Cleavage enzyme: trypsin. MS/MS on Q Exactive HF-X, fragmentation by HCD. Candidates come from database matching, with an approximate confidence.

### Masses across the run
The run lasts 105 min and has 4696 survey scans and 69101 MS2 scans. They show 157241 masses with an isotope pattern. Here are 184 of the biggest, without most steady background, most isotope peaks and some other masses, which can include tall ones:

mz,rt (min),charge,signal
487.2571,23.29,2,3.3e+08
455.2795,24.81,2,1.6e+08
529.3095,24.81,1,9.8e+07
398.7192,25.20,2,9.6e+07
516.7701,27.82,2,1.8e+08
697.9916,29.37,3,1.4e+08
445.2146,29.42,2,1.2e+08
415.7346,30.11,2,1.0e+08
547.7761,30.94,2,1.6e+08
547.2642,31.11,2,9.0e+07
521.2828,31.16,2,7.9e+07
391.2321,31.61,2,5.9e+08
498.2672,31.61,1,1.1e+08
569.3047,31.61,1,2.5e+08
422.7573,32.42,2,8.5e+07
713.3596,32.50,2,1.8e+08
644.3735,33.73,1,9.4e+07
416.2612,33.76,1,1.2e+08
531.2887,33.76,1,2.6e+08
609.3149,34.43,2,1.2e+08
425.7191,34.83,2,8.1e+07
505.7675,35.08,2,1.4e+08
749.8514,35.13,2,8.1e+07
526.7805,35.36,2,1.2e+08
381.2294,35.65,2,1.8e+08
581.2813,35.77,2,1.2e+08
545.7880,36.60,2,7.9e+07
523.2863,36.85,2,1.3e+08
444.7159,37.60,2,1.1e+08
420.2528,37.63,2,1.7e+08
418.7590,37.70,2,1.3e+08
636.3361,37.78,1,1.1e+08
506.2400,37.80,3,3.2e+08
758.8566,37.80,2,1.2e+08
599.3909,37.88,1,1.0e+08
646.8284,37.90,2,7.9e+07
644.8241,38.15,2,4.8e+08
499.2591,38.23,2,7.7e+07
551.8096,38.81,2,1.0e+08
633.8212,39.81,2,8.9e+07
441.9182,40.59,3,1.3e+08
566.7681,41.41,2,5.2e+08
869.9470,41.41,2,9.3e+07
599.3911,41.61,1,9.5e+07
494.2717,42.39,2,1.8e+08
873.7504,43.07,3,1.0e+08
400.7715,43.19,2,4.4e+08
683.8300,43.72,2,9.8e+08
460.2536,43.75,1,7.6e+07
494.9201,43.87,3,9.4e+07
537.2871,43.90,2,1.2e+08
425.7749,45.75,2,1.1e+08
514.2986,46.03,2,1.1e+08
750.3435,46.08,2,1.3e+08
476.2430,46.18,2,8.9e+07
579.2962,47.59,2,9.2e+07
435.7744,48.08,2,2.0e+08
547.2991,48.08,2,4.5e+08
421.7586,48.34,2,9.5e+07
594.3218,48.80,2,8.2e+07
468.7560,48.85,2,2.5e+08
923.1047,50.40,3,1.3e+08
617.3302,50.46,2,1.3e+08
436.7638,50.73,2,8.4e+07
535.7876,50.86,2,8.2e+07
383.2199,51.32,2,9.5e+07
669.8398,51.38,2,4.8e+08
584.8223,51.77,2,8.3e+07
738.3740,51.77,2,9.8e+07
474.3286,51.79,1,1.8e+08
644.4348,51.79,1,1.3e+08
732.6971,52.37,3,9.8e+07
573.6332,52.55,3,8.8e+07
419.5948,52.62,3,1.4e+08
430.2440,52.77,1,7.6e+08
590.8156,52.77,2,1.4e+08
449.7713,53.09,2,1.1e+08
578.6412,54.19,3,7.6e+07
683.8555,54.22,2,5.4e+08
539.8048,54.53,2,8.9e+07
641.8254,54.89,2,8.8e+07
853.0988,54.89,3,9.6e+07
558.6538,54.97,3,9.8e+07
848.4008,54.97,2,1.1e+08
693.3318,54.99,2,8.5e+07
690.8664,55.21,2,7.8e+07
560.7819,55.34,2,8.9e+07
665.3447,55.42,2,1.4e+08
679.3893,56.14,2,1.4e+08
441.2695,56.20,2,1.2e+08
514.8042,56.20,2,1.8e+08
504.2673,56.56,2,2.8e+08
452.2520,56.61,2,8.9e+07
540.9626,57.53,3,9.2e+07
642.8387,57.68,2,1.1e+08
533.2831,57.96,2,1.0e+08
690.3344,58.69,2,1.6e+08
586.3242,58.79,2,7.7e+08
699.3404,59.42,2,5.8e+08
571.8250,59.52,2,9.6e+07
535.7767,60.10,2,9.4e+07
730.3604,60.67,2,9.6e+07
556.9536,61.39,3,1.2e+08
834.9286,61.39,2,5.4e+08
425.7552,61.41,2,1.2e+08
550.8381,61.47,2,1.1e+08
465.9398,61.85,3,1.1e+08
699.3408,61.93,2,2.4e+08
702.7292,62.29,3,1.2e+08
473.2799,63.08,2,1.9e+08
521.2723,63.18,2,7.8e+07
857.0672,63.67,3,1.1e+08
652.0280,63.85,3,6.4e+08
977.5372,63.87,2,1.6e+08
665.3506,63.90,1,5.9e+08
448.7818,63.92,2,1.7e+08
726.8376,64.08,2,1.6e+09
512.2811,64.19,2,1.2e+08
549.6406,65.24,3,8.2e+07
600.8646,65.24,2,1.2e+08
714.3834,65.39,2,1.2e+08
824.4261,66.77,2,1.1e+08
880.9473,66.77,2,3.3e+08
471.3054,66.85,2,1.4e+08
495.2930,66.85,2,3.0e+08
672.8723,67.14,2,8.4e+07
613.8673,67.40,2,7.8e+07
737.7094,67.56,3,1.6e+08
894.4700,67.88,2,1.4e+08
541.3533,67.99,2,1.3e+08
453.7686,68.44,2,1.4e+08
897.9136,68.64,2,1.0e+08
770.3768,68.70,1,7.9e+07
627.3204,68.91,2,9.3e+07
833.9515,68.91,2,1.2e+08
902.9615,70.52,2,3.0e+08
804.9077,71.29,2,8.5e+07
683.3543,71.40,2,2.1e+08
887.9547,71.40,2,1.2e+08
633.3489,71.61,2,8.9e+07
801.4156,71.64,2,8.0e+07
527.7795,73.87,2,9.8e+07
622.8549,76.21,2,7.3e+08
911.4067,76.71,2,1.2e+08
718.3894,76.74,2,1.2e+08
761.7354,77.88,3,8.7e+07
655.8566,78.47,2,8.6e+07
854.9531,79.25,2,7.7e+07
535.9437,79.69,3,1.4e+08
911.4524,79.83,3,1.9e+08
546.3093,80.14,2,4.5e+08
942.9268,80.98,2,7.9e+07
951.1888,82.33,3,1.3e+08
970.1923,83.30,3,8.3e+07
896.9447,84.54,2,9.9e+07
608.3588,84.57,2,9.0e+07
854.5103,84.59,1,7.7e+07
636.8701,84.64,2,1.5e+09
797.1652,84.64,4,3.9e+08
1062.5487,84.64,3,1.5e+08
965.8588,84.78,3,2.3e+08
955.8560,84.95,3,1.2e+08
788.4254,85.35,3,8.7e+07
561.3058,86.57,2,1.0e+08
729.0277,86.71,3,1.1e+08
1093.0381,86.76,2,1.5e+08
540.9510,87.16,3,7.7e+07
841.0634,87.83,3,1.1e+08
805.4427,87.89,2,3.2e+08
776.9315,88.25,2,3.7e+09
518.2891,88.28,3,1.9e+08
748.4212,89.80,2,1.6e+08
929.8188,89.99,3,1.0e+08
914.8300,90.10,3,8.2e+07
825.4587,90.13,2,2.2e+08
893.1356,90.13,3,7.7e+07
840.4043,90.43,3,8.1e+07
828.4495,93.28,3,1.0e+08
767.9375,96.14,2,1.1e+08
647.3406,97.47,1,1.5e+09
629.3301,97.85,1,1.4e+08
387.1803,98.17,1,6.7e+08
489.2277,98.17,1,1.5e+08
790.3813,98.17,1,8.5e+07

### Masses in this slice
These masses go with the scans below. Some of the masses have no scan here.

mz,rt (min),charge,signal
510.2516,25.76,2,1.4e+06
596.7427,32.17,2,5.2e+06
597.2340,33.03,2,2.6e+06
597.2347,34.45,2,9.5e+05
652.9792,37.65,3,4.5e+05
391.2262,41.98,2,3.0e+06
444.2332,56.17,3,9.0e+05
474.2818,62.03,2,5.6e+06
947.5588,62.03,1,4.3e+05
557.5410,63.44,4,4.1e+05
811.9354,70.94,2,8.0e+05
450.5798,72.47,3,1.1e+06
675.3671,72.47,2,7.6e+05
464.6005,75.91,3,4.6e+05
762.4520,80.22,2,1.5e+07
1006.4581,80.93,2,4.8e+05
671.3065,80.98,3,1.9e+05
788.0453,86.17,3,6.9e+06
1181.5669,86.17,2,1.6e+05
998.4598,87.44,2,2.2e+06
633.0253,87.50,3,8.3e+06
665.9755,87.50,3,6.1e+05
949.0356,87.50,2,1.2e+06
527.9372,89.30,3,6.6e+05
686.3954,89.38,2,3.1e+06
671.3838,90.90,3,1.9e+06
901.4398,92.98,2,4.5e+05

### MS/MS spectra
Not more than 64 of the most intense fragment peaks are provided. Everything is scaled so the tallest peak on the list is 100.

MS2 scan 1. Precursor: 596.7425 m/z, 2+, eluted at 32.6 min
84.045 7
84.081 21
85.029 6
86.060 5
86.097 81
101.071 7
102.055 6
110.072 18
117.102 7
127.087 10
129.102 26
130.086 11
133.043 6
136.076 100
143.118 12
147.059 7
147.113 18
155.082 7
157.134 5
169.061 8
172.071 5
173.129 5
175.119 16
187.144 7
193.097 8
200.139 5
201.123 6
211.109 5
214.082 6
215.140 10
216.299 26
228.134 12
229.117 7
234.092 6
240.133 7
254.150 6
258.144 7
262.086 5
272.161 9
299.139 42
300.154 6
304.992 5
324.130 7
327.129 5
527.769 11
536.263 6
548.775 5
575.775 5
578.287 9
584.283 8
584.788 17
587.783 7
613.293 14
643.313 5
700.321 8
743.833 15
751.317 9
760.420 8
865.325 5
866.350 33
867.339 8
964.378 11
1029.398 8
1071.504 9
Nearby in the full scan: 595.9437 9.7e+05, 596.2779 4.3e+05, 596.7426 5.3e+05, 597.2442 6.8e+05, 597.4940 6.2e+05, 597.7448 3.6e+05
ID: YYDAAC[Carbamidomethyl]NGMK - 90%
Identified fragments: 84.081 [immonium K-NH3]; 129.102 [y(1)-H2O]; 130.086 [y(1)-NH3]; 133.043 [immonium C(cam)]; 136.076 [immonium Y]; 147.113 [y(1)]; 299.139 [a(2)]; 327.129 [b(2)]; 751.317 [y(7)]; 866.350 [y(8)]; 1029.398 [y(9)]

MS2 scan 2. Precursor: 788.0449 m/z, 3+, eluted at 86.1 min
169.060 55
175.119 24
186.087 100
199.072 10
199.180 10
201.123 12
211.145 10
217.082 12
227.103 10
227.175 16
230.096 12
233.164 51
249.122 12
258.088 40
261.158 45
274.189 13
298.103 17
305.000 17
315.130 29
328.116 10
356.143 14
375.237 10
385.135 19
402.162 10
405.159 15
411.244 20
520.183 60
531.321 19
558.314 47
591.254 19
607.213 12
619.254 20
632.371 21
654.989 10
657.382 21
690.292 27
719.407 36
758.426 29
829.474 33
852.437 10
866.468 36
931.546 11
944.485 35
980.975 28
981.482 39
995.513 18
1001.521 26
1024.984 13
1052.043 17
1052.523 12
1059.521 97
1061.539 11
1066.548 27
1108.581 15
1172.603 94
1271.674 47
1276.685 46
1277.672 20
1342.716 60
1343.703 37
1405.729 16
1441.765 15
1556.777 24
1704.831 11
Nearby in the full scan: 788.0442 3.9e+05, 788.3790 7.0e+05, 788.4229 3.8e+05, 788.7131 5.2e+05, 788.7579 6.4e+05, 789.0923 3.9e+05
ID: GQESPC[Carbamidomethyl]FDVAVLDDATVFHVR - 99%
Identified fragments: 169.060 [b(2)-NH3]; 175.119 [y(1)]; 186.087 [b(2)]; 199.072 [int. ES-H2O]; 201.123 [int. TV]; 217.082 [int. ES]; 230.096 [int. PC[Carbamidomethyl]-CO]; 258.088 [int. PC[Carbamidomethyl]]; 274.189 [y(2)]; 298.103 [b(3)-NH3]; 315.130 [b(3)]; 385.135 [b(4)-NH3]; 402.162 [b(4)]; 405.159 [int. PC[Carbamidomethyl]F]; 411.244 [y(3)]; 520.183 [int. PC[Carbamidomethyl]FD]; 558.314 [y(4)]; 619.254 [int. PC[Carbamidomethyl]FDV]; 657.382 [y(5)]; 690.292 [int. PC[Carbamidomethyl]FDVA]; 758.426 [y(6)]; 829.474 [y(7)]; 852.437 [y(15)²⁺]; 944.485 [y(8)]; 980.975 [y(17)²⁺]; 981.482 [y(17)²⁺ iso1]; 1059.521 [y(9)]; 1172.603 [y(10)]; 1271.674 [y(11)]; 1342.716 [y(12)]; 1441.765 [y(13)]; 1556.777 [y(14)]

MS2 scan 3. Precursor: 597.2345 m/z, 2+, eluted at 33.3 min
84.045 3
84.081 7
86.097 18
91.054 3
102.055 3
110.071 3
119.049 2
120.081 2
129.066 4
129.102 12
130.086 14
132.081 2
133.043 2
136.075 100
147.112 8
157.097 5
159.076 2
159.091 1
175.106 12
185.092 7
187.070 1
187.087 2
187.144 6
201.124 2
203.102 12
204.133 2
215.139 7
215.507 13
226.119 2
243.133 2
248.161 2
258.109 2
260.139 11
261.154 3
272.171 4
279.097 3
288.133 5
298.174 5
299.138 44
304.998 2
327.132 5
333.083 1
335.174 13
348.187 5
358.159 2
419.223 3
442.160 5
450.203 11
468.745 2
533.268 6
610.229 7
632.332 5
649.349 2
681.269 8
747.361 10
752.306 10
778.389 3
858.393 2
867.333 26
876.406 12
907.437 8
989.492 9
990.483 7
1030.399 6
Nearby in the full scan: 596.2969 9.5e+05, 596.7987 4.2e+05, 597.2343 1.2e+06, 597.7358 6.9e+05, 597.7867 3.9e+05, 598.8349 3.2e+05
Relative to scan 1, this peptide measures about 0.98 Da heavier. The peaks in common include scan 1's b(2) and y(1). Moved by the same mass: that scan's y(7) to 752.306, y(8) to 867.333, y(9) to 1030.399.
ID: YYDAAC[Carbamidomethyl]N[Deamidated]GMK - 99%
Identified fragments: 84.081 [immonium K-NH3]; 129.102 [y(1)-H2O]; 130.086 [y(1)-NH3]; 133.043 [immonium C(cam)]; 136.075 [immonium Y]; 147.112 [y(1)]; 159.076 [int. DA-CO]; 187.070 [int. DA]; 258.109 [int. DAA]; 279.097 [int. YD]; 299.138 [a(2)]; 327.132 [b(2)]; 333.083 [int. C[Carbamidomethyl]N[Deamidated]G]; 335.174 [y(3)]; 442.160 [b(3)]; 450.203 [y(4)]; 610.229 [y(5)]; 681.269 [y(6)]; 752.306 [y(7)]; 867.333 [y(8)]; 1030.399 [y(9)]

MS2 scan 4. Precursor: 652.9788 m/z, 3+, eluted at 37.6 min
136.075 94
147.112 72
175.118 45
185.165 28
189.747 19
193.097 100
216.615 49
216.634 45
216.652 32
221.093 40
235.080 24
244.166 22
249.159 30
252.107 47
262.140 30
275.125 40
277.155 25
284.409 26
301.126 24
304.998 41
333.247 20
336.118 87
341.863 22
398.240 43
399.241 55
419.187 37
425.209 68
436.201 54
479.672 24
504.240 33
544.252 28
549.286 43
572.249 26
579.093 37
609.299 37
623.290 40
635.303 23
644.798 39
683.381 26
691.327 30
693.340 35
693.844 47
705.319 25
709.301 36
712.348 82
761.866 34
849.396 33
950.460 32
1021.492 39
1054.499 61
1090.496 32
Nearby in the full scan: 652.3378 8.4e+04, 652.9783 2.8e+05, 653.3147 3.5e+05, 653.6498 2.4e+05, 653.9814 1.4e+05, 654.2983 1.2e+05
ID: no confident match

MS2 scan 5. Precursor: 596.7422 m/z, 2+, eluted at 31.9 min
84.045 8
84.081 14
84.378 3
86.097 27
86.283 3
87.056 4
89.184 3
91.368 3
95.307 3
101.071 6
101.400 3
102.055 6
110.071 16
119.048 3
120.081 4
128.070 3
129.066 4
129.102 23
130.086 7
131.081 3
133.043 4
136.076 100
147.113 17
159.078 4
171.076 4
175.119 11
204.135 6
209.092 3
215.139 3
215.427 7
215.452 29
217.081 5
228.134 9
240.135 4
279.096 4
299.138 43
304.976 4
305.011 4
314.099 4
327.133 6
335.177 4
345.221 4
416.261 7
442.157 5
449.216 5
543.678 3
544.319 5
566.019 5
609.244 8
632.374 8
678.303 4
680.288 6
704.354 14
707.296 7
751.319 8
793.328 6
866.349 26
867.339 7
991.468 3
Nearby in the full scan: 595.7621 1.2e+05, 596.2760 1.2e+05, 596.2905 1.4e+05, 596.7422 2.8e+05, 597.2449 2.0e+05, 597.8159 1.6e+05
The same precursor as scan 1. Recurring here: scan 1's b(2), y(1), y(7) and y(8).
ID: YYDAAC[Carbamidomethyl]NGMK - 99%
Identified fragments: 84.081 [immonium K-NH3]; 87.056 [immonium N]; 129.102 [y(1)-H2O]; 130.086 [y(1)-NH3]; 133.043 [immonium C(cam)]; 136.076 [immonium Y]; 147.113 [y(1)]; 279.096 [int. YD]; 299.138 [a(2)]; 327.133 [b(2)]; 335.177 [y(3)]; 442.157 [b(3)]; 449.216 [y(4)]; 609.244 [y(5)]; 680.288 [y(6)]; 751.319 [y(7)]; 866.349 [y(8)]

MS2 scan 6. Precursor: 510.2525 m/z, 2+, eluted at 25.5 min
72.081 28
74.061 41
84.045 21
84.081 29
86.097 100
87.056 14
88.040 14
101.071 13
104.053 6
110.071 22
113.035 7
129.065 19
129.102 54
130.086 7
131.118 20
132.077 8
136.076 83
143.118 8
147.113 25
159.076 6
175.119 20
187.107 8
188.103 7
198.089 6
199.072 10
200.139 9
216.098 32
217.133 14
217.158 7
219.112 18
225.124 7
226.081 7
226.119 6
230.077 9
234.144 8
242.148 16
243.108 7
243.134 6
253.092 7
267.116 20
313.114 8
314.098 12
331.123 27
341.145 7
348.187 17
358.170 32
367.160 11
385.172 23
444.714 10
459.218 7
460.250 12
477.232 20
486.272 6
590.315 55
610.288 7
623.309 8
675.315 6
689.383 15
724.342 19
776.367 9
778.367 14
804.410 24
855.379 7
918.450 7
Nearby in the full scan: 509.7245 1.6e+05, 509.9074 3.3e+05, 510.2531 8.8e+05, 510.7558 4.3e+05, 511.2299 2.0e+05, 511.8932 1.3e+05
ID: TNDVLENSK - 99%
Identified fragments: 72.081 [immonium V]; 74.061 [a(1)]; 84.045 [immonium E-H2O]; 84.081 [immonium K-NH3]; 86.097 [immonium L/I]; 87.056 [immonium N]; 88.040 [immonium D]; 129.102 [y(1)-H2O]; 130.086 [y(1)-NH3]; 147.113 [y(1)]; 188.103 [a(2)]; 198.089 [b(2)-H2O]; 199.072 [b(2)-NH3]; 216.098 [b(2)]; 225.124 [int. LE-H2O]; 230.077 [int. ND]; 234.144 [y(2)]; 243.134 [int. LE]; 313.114 [b(3)-H2O]; 314.098 [b(3)-NH3]; 331.123 [b(3)]; 348.187 [y(3)]; 459.218 [y(4)-H2O]; 477.232 [y(4)]; 590.315 [y(5)]; 689.383 [y(6)]; 804.410 [y(7)]; 855.379 [b(8)-H2O]; 918.450 [y(8)]

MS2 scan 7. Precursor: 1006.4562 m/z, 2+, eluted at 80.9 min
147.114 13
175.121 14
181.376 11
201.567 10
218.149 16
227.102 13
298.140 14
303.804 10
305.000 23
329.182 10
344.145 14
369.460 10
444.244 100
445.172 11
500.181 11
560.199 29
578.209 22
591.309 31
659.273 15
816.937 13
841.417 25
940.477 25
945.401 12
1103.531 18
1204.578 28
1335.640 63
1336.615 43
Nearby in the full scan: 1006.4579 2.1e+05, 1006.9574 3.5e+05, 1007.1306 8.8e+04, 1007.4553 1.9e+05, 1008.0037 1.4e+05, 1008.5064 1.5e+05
ID: VDEM[Oxidation]SVMTYVSYFPEAK - 99%
Identified fragments: 147.114 [y(1)]; 218.149 [y(2)]; 227.102 [int. PE]; 298.140 [int. PEA]; 329.182 [y(3)-H2O]; 344.145 [b(3)]; 444.244 [y(4)]; 560.199 [b(5)-H2O]; 578.209 [b(5)]; 591.309 [y(5)]; 659.273 [b(6)-H2O]; 841.417 [y(7)]; 940.477 [y(8)]; 1103.531 [y(9)]; 1204.578 [y(10)]; 1335.640 [y(11)]

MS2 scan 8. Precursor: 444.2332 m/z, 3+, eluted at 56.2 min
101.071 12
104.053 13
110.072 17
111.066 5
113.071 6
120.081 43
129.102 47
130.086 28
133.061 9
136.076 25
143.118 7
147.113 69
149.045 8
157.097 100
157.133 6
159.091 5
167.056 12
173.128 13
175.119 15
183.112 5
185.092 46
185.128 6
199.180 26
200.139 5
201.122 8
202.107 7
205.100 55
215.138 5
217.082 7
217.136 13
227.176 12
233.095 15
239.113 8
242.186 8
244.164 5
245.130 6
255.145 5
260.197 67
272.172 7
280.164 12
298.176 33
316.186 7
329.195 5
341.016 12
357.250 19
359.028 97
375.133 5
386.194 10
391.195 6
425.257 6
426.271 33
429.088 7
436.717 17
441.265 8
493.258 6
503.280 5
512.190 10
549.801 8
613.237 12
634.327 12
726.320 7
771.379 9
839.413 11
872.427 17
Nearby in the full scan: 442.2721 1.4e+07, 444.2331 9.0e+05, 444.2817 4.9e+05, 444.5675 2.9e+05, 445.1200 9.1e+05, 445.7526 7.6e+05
ID: TMLITHMQDLK - 99%
Identified fragments: 101.071 [immonium Q]; 104.053 [immonium M]; 110.072 [immonium H]; 129.102 [y(1)-H2O]; 130.086 [y(1)-NH3]; 147.113 [y(1)]; 205.100 [a(2)]; 233.095 [b(2)]; 242.186 [y(2)-H2O]; 260.197 [y(2)]; 375.133 [int. MQD]; 386.194 [y(6)²⁺]; 436.717 [y(7)²⁺]; 493.258 [y(8)²⁺]; 503.280 [y(4)]; 512.190 [int. HMQD]; 549.801 [y(9)²⁺]; 634.327 [y(5)]; 771.379 [y(6)]; 872.427 [y(7)]

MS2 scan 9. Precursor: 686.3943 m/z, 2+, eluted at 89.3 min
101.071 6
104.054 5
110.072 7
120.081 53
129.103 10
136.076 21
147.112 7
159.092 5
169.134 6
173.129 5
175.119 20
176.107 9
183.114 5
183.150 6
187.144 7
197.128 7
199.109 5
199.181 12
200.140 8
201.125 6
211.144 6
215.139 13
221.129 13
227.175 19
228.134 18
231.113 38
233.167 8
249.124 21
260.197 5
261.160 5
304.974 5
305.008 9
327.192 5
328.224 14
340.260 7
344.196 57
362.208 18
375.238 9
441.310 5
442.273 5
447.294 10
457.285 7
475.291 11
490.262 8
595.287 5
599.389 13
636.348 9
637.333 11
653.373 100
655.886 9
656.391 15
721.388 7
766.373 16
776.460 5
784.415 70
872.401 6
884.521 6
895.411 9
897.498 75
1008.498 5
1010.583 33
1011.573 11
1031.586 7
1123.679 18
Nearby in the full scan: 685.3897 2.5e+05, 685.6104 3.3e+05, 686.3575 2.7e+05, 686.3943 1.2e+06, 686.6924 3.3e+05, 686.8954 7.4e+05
ID: FTLLLMPNGPIR - 99%
Identified fragments: 104.054 [immonium M]; 120.081 [immonium F]; 175.119 [y(1)]; 183.150 [int. PI-CO]; 187.144 [int. TL-CO]; 197.128 [int. TL-H2O]; 199.181 [int. LL-CO]; 211.144 [int. PI]; 215.139 [int. TL]; 221.129 [a(2)]; 227.175 [int. LL]; 231.113 [b(2)-H2O]; 249.124 [b(2)]; 327.192 [y(6)²⁺]; 328.224 [int. TLL]; 340.260 [int. LLL]; 344.196 [b(3)-H2O]; 362.208 [b(3)]; 441.310 [int. TLLL]; 442.273 [y(4)]; 447.294 [a(4)]; 457.285 [b(4)-H2O]; 475.291 [b(4)]; 636.348 [y(6)-NH3]; 653.373 [y(6)]; 784.415 [y(7)]; 897.498 [y(8)]; 1010.583 [y(9)]

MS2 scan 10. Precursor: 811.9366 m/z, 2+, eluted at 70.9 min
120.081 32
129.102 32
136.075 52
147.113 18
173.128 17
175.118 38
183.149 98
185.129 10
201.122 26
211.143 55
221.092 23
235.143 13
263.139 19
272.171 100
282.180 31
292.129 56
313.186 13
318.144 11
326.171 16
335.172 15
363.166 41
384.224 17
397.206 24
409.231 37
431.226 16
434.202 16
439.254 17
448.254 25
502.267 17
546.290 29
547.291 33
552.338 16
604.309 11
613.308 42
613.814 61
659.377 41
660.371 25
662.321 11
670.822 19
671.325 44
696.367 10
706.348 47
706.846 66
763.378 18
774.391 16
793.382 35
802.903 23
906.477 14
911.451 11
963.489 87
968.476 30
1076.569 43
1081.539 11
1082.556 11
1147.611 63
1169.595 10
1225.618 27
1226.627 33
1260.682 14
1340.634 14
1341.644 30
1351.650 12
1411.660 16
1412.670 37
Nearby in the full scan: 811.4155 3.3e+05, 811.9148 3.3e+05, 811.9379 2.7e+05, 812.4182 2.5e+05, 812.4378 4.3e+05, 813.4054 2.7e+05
ID: YGAAIALGISC[Carbamidomethyl]AGTGLK - 99%
Identified fragments: 129.102 [y(1)-H2O]; 136.075 [immonium Y]; 147.113 [y(1)]; 221.092 [b(2)]; 292.129 [b(3)]; 313.186 [int. GAAI]; 335.172 [a(4)]; 363.166 [b(4)]; 547.291 [b(6)]; 660.371 [b(7)]; 706.348 [y(7)]; 793.382 [y(8)]; 906.477 [y(9)]; 963.489 [y(10)]; 1076.569 [y(11)]; 1147.611 [y(12)]; 1260.682 [y(13)]

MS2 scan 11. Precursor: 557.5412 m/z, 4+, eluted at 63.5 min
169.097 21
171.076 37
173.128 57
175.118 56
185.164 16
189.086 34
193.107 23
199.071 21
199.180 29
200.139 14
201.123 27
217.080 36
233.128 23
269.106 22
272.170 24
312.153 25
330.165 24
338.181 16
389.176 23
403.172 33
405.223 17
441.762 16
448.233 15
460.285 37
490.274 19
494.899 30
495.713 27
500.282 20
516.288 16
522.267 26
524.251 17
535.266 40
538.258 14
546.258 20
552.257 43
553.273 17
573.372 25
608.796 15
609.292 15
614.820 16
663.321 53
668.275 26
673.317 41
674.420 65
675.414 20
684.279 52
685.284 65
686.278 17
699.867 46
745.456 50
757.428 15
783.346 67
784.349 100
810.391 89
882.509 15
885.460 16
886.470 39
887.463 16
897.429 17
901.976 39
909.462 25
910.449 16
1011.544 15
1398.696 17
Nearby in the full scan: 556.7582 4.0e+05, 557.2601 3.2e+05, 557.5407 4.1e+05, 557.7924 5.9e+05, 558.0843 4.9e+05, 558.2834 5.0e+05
ID: HMNLGDHANLIEHATLATIR - 99%
Identified fragments: 175.118 [y(1)]; 269.106 [b(2)]; 403.172 [b(7)²⁺]; 441.762 [y(8)²⁺]; 460.285 [y(4)]; 494.899 [b(13)³⁺]; 495.713 [b(9)²⁺]; 552.257 [b(10)²⁺]; 573.372 [y(5)]; 608.796 [b(11)²⁺]; 668.275 [b(6)]; 673.317 [b(12)²⁺]; 674.420 [y(6)]; 745.456 [y(7)]; 882.509 [y(8)]; 1011.544 [y(9)]

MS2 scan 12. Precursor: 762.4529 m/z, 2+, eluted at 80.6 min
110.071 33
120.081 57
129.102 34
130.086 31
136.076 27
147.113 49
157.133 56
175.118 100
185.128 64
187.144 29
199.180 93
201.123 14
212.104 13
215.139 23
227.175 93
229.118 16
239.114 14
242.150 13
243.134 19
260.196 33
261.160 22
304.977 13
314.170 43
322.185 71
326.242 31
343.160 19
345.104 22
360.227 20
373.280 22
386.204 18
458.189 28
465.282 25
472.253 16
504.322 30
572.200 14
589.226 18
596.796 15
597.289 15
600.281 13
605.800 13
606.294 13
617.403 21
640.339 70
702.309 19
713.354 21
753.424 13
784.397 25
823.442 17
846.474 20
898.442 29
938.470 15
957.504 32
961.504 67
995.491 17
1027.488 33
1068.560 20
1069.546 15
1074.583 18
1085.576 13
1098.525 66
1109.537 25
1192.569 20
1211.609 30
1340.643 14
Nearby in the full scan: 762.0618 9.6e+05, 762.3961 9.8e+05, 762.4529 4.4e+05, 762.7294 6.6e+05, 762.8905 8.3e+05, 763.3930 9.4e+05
ID: not identified

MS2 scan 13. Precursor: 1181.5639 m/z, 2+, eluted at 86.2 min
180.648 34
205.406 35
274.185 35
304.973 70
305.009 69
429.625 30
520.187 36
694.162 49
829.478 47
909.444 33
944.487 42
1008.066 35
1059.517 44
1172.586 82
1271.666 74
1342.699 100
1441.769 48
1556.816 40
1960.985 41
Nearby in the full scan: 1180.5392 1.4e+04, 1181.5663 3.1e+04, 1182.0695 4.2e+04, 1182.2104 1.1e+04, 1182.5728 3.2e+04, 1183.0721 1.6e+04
The same neutral mass as scan 2, at another charge and at about the same time. The peaks in common include that scan's y(2), y(8), y(9), y(10), y(11), y(12) and y(13).
ID: GQESPC[Carbamidomethyl]FDVAVLDDATVFHVR - 99%
Identified fragments: 274.185 [y(2)]; 944.487 [y(8)]; 1059.517 [y(9)]; 1172.586 [y(10)]; 1271.666 [y(11)]; 1342.699 [y(12)]; 1441.769 [y(13)]; 1556.816 [y(14)]

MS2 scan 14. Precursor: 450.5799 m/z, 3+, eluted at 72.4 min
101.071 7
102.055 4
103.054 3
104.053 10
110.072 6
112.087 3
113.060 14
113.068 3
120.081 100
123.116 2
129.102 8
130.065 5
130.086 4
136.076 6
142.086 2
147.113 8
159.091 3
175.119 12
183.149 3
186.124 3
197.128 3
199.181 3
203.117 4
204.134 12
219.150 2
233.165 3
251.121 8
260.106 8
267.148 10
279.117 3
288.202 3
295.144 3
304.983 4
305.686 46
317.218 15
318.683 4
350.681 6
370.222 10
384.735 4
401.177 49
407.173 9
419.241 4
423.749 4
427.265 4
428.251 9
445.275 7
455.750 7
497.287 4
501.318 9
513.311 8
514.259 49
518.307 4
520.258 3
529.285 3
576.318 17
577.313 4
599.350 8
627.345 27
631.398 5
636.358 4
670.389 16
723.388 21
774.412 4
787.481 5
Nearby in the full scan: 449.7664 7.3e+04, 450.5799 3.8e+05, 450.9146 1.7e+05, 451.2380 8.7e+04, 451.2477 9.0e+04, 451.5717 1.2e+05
ID: REDLLFMQLGK - 99%
Identified fragments: 101.071 [immonium Q]; 102.055 [immonium E]; 104.053 [immonium M]; 112.087 [immonium R-NH3]; 120.081 [immonium F]; 129.102 [y(1)-H2O]; 130.086 [y(1)-NH3]; 147.113 [y(1)]; 186.124 [y(2)-H2O]; 204.134 [y(2)]; 251.121 [int. FM-CO]; 260.106 [int. MQ]; 279.117 [int. FM]; 317.218 [y(3)]; 401.177 [b(3)]; 407.173 [int. FMQ]; 427.265 [y(4)-H2O]; 428.251 [y(4)-NH3]; 445.275 [y(4)]; 514.259 [b(4)]; 520.258 [int. LFMQ]; 576.318 [y(5)]; 599.350 [a(5)]; 627.345 [b(5)]; 723.388 [y(6)]; 774.412 [b(6)]

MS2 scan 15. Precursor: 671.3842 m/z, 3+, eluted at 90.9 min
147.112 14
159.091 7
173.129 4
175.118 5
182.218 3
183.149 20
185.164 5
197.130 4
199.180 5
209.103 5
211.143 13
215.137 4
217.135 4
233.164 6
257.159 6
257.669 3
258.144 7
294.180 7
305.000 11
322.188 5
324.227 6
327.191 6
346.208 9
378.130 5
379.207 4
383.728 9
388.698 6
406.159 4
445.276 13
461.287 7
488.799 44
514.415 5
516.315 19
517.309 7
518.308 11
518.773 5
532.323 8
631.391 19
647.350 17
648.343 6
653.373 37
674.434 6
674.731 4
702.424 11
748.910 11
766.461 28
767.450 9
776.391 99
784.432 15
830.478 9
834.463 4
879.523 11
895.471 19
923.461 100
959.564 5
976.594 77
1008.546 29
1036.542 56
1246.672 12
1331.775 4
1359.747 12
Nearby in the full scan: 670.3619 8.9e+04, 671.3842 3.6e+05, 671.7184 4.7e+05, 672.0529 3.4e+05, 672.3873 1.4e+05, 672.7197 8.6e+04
ID: RITFEEFLPILHAVAQK - 99%
Identified fragments: 147.112 [y(1)]; 183.149 [int. LP-CO]; 197.130 [int. IT-H2O]; 209.103 [int. HA]; 211.143 [int. LP]; 215.137 [int. IT]; 257.159 [y(2)-H2O]; 258.144 [y(2)-NH3]; 322.188 [int. LHA]; 324.227 [int. LPI]; 327.191 [y(6)²⁺]; 346.208 [y(3)]; 379.207 [int. HAVA]; 383.728 [y(7)²⁺]; 388.698 [b(6)²⁺]; 406.159 [int. FEE]; 445.276 [y(4)]; 461.287 [int. PILH]; 488.799 [y(9)²⁺]; 516.315 [y(5)]; 518.308 [b(4)]; 518.773 [b(8)²⁺]; 532.323 [int. PILHA]; 631.391 [int. PILHAV]; 647.350 [b(5)]; 653.373 [y(6)]; 748.910 [b(12)²⁺]; 766.461 [y(7)]; 776.391 [b(6)]; 784.432 [b(13)²⁺]; 895.471 [a(7)]; 923.461 [b(7)]; 959.564 [y(9)-NH3]; 976.594 [y(9)]; 1008.546 [a(8)]; 1036.542 [b(8)]; 1246.672 [b(10)]; 1331.775 [a(11)]; 1359.747 [b(11)]

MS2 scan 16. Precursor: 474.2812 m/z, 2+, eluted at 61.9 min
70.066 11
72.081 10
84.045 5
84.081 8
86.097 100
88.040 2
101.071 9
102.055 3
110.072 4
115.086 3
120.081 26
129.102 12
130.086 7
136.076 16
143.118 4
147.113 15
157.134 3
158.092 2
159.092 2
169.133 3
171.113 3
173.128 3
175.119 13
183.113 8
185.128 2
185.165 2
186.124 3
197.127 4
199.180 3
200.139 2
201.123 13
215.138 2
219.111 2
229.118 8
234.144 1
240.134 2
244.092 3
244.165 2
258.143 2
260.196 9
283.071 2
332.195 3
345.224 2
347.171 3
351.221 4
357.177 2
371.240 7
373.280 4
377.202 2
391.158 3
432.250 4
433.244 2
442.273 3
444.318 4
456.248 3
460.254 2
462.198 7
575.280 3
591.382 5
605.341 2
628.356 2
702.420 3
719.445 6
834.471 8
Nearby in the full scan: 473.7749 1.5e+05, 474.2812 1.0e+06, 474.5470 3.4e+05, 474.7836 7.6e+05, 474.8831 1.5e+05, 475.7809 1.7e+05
ID: LDQFAIIK - 99%
Identified fragments: 84.045 [immonium Q-NH3]; 84.081 [immonium K-NH3]; 86.097 [immonium L/I]; 88.040 [immonium D]; 101.071 [immonium Q]; 120.081 [immonium F]; 129.102 [y(1)-H2O]; 130.086 [y(1)-NH3]; 147.113 [y(1)]; 157.134 [int. AI-CO]; 185.128 [int. AI]; 201.123 [a(2)]; 219.111 [int. FA]; 229.118 [b(2)]; 244.092 [int. DQ]; 260.196 [y(2)]; 332.195 [int. FAI]; 347.171 [int. QFA]; 357.177 [b(3)]; 373.280 [y(3)]; 391.158 [int. DQF]; 444.318 [y(4)]; 460.254 [int. QFAI]; 462.198 [int. DQFA]; 575.280 [b(5)]; 591.382 [y(5)]; 702.420 [y(6)-NH3]; 719.445 [y(6)]; 834.471 [y(7)]

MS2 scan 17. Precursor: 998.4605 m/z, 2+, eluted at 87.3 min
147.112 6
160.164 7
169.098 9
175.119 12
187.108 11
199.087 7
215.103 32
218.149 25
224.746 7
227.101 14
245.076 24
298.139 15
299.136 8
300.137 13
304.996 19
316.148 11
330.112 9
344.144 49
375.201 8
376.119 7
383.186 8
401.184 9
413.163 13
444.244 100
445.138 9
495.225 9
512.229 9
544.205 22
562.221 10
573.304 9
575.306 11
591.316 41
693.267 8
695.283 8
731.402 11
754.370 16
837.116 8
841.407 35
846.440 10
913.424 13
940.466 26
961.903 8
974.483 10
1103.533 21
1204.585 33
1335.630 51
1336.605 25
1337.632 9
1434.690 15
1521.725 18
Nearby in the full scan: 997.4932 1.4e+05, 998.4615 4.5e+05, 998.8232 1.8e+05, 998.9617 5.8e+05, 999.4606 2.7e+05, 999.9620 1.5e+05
Compared with scan 7, the neutral mass is about 15.99 Da lighter. The peaks in common include scan 7's y(2), y(4), y(5), y(7), y(8), y(9), y(10) and y(11). Shifted by that mass: scan 7's b(5) to 562.221.
ID: VDEMSVMTYVSYFPEAK - 99%
Identified fragments: 147.112 [y(1)]; 187.108 [a(2)]; 215.103 [b(2)]; 218.149 [y(2)]; 227.101 [int. PE]; 245.076 [int. DE]; 298.139 [int. PEA]; 316.148 [a(3)]; 344.144 [b(3)]; 376.119 [int. DEM]; 444.244 [y(4)]; 495.225 [int. VMTY]; 544.205 [b(5)-H2O]; 562.221 [b(5)]; 573.304 [y(5)-H2O]; 591.316 [y(5)]; 754.370 [y(6)]; 841.407 [y(7)]; 940.466 [y(8)]; 1103.533 [y(9)]; 1204.585 [y(10)]; 1335.630 [y(11)]; 1434.690 [y(12)]; 1521.725 [y(13)]

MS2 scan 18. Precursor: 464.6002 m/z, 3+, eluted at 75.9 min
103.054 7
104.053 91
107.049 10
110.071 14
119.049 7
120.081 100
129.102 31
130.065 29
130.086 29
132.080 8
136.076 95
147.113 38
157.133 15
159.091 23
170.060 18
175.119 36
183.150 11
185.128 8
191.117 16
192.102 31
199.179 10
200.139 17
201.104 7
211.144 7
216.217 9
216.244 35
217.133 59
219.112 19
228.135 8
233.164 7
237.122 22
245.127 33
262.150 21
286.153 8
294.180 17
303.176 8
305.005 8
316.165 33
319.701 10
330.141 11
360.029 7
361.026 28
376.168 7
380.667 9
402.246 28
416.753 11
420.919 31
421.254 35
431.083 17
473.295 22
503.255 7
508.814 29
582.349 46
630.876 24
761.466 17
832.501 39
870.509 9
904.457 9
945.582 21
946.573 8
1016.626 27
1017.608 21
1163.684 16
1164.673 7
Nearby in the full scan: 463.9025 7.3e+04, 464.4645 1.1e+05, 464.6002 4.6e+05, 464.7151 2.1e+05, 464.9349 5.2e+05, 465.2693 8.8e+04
ID: MPFALATRPLFK - 99%
Identified fragments: 104.053 [immonium M]; 120.081 [immonium F]; 129.102 [y(1)-H2O]; 130.086 [y(1)-NH3]; 147.113 [y(1)]; 201.104 [a(2)]; 294.180 [y(2)]; 316.165 [int. PFA]; 376.168 [b(3)]; 416.753 [y(7)²⁺]; 420.919 [y(11)³⁺]; 421.254 [y(11)³⁺ iso1]; 473.295 [y(8)²⁺]; 508.814 [y(9)²⁺]; 582.349 [y(10)²⁺]; 630.876 [y(11)²⁺]; 761.466 [y(6)]; 832.501 [y(7)]; 945.582 [y(8)]; 1016.626 [y(9)]; 1163.684 [y(10)]

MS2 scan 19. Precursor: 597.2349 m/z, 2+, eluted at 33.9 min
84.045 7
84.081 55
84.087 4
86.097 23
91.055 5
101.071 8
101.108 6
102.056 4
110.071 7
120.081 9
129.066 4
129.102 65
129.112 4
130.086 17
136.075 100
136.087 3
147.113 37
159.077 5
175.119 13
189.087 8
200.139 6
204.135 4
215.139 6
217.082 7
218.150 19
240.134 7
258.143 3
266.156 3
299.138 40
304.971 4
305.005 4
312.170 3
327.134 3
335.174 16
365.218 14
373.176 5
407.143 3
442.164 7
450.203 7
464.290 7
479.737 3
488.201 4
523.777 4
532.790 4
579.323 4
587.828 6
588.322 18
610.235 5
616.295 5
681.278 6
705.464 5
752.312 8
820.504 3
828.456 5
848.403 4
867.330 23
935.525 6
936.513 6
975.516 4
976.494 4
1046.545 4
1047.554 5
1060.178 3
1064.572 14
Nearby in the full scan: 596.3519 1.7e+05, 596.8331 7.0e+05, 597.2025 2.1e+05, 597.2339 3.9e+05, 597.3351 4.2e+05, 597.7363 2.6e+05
The same precursor as scan 3. The peaks in common include scan 3's b(3), y(1), y(3), y(4), y(5), y(6), y(7) and y(8).
ID: YYDAAC[Carbamidomethyl]N[Deamidated]GMK - 99%
Identified fragments: 84.081 [immonium K-NH3]; 101.108 [immonium K]; 129.102 [y(1)-H2O]; 130.086 [y(1)-NH3]; 136.075 [immonium Y]; 147.113 [y(1)]; 299.138 [a(2)]; 327.134 [b(2)]; 335.174 [y(3)]; 442.164 [b(3)]; 450.203 [y(4)]; 610.235 [y(5)]; 681.278 [y(6)]; 752.312 [y(7)]; 867.330 [y(8)]

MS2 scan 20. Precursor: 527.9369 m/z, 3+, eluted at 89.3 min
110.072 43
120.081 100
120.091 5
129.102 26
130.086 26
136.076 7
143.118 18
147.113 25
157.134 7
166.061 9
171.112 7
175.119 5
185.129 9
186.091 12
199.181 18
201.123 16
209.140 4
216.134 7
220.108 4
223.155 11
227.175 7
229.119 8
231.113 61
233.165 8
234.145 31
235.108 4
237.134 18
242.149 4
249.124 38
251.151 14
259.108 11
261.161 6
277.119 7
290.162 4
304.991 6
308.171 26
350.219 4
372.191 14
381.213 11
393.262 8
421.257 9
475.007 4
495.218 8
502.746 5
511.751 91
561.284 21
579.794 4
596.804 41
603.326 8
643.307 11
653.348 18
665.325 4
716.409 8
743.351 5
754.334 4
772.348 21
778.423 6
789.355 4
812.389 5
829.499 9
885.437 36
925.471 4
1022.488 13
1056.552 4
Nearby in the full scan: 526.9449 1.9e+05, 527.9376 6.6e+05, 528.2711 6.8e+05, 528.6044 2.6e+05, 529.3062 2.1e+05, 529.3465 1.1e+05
ID: EFLAVHLEDFFSK - 99%
Identified fragments: 110.072 [immonium H]; 120.081 [immonium F]; 129.102 [y(1)-H2O]; 130.086 [y(1)-NH3]; 143.118 [int. AV-CO]; 147.113 [y(1)]; 157.134 [int. LA-CO]; 171.112 [int. AV]; 185.129 [int. LA]; 209.140 [int. VH-CO]; 216.134 [y(2)-H2O]; 223.155 [int. HL-CO]; 233.165 [int. FL-CO]; 234.145 [y(2)]; 235.108 [int. FS]; 237.134 [int. VH]; 249.124 [a(2)]; 251.151 [int. HL]; 259.108 [b(2)-H2O]; 261.161 [int. FL]; 277.119 [b(2)]; 308.171 [int. AVH]; 350.219 [int. VHL]; 372.191 [b(3)-H2O]; 381.213 [y(3)]; 421.257 [int. LAVH]; 495.218 [int. HLED]; 502.746 [y(8)-H2O²⁺]; 511.751 [y(8)²⁺]; 561.284 [y(9)²⁺]; 596.804 [y(10)²⁺]; 643.307 [y(5)]; 653.348 [y(11)²⁺]; 754.334 [y(6)-H2O]; 772.348 [y(6)]; 885.437 [y(7)]; 1022.488 [y(8)]

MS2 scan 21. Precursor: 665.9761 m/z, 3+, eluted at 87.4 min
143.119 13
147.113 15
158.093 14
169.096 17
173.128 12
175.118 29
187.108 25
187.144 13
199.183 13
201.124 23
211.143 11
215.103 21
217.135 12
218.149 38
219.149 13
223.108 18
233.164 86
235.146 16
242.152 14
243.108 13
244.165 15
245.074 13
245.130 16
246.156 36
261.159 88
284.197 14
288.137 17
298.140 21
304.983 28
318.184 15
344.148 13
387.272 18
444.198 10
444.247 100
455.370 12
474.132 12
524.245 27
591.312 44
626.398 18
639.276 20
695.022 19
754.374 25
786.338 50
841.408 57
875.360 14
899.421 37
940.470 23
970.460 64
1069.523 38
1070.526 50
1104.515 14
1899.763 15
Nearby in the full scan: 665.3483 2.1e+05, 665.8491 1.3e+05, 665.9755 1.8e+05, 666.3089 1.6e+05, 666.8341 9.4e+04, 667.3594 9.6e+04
Same neutral mass as scan 17, at another charge and at about the same time. Shared peaks include scan 17's b(3), y(1), y(2), y(4), y(5), y(6), y(7) and y(8).
ID: VDEMSVMTYVSYFPEAK - 99%
Identified fragments: 147.113 [y(1)]; 187.108 [a(2)]; 201.124 [y(2)-NH3]; 215.103 [b(2)]; 218.149 [y(2)]; 298.140 [int. PEA]; 344.148 [b(3)]; 444.247 [y(4)]; 591.312 [y(5)]; 754.374 [y(6)]; 841.408 [y(7)]; 875.360 [b(8)-H2O]; 940.470 [y(8)]

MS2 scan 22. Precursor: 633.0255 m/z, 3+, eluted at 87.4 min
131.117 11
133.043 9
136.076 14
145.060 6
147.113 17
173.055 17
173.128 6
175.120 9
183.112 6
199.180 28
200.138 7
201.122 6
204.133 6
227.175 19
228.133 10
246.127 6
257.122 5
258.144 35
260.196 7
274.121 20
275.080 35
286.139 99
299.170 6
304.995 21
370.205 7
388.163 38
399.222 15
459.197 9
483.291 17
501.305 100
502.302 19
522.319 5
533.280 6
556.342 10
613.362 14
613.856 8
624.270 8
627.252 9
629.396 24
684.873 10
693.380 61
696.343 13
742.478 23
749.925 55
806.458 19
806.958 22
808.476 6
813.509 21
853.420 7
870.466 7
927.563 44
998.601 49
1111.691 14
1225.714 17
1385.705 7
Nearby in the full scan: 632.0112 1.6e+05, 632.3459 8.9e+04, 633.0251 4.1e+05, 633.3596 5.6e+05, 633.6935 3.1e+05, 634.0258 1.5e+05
ID: DGIILC[Carbamidomethyl]NLANALKPGSIK - 99%
Identified fragments: 133.043 [immonium C(cam)]; 145.060 [a(2)]; 147.113 [y(1)]; 173.055 [b(2)]; 173.128 [int. SI-CO]; 183.112 [int. SI-H2O]; 199.180 [int. II-CO]; 200.138 [int. NL-CO]; 201.122 [int. SI]; 227.175 [int. II]; 228.133 [int. NL]; 246.127 [int. LC[Carbamidomethyl]-CO]; 257.122 [int. ANA]; 258.144 [a(3)]; 260.196 [y(2)]; 274.121 [int. LC[Carbamidomethyl]]; 275.080 [int. C[Carbamidomethyl]N]; 286.139 [b(3)]; 299.170 [int. NLA]; 370.205 [int. LANA]; 388.163 [int. LC[Carbamidomethyl]N]; 399.222 [b(4)]; 459.197 [int. C[Carbamidomethyl]NLA]; 483.291 [y(5)-H2O]; 501.305 [y(5)]; 556.342 [y(11)²⁺]; 613.362 [y(12)²⁺]; 629.396 [y(6)]; 684.873 [y(13)-NH3²⁺]; 693.380 [y(13)²⁺]; 742.478 [y(7)]; 749.925 [y(14)²⁺]; 806.458 [y(15)²⁺]; 806.958 [y(15)²⁺ iso1]; 813.509 [y(8)]; 927.563 [y(9)]; 998.601 [y(10)]; 1111.691 [y(11)]; 1225.714 [y(12)]

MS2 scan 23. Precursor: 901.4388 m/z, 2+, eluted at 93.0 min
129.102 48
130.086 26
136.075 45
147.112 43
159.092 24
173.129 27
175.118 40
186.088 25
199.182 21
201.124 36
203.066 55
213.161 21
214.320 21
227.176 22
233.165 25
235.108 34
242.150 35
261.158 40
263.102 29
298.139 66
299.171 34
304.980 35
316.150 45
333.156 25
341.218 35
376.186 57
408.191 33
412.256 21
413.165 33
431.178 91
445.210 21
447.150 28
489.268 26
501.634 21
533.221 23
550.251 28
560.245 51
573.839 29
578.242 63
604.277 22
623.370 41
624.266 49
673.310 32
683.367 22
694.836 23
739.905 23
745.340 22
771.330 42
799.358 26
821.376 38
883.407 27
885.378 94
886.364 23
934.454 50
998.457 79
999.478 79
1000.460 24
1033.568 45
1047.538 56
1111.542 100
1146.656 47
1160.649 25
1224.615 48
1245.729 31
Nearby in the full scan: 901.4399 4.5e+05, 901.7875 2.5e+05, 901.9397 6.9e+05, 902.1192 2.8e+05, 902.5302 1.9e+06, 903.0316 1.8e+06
ID: DSIDFILLNFSEM[Oxidation]NK - 99%
Identified fragments: 129.102 [y(1)-H2O]; 130.086 [y(1)-NH3]; 147.112 [y(1)]; 173.129 [int. SI-CO]; 199.182 [int. IL-CO]; 201.124 [int. SI]; 203.066 [b(2)]; 227.176 [int. IL]; 235.108 [int. FS]; 261.158 [y(2)]; 263.102 [int. DF]; 298.139 [b(3)-H2O]; 316.150 [b(3)]; 341.218 [int. LLN]; 376.186 [int. IDF]; 408.191 [y(3)]; 413.165 [b(4)-H2O]; 431.178 [b(4)]; 489.268 [int. IDFI]; 550.251 [a(5)]; 560.245 [b(5)-H2O]; 578.242 [b(5)]; 624.266 [y(5)]; 673.310 [b(6)-H2O]; 771.330 [y(6)]; 821.376 [y(7)-CH4SO]; 885.378 [y(7)]; 998.457 [y(8)]; 1111.542 [y(9)]; 1224.615 [y(10)]

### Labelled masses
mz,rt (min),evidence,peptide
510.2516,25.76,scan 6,TNDVLENSK
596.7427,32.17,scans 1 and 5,YYDAAC[Carbamidomethyl]NGMK
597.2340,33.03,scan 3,YYDAAC[Carbamidomethyl]N[Deamidated]GMK
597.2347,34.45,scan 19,YYDAAC[Carbamidomethyl]N[Deamidated]GMK
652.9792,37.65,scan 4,unknown
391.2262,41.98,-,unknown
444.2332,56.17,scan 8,TMLITHMQDLK
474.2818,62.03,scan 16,LDQFAIIK
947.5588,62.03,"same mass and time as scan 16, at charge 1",LDQFAIIK
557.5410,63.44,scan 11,HMNLGDHANLIEHATLATIR
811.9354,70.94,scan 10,YGAAIALGISC[Carbamidomethyl]AGTGLK
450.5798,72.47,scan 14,REDLLFMQLGK
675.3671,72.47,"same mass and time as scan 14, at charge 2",REDLLFMQLGK
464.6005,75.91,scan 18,MPFALATRPLFK
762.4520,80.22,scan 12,unknown
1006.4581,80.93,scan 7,VDEM[Oxidation]SVMTYVSYFPEAK
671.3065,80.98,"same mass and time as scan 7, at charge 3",VDEM[Oxidation]SVMTYVSYFPEAK
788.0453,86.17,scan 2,GQESPC[Carbamidomethyl]FDVAVLDDATVFHVR
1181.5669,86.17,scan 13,GQESPC[Carbamidomethyl]FDVAVLDDATVFHVR
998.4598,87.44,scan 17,VDEMSVMTYVSYFPEAK
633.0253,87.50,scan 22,DGIILC[Carbamidomethyl]NLANALKPGSIK
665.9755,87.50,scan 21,VDEMSVMTYVSYFPEAK
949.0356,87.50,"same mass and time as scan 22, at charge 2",DGIILC[Carbamidomethyl]NLANALKPGSIK
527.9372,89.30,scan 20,EFLAVHLEDFFSK
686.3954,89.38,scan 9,FTLLLMPNGPIR
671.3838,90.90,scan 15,RITFEEFLPILHAVAQK
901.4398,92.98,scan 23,DSIDFILLNFSEM[Oxidation]NK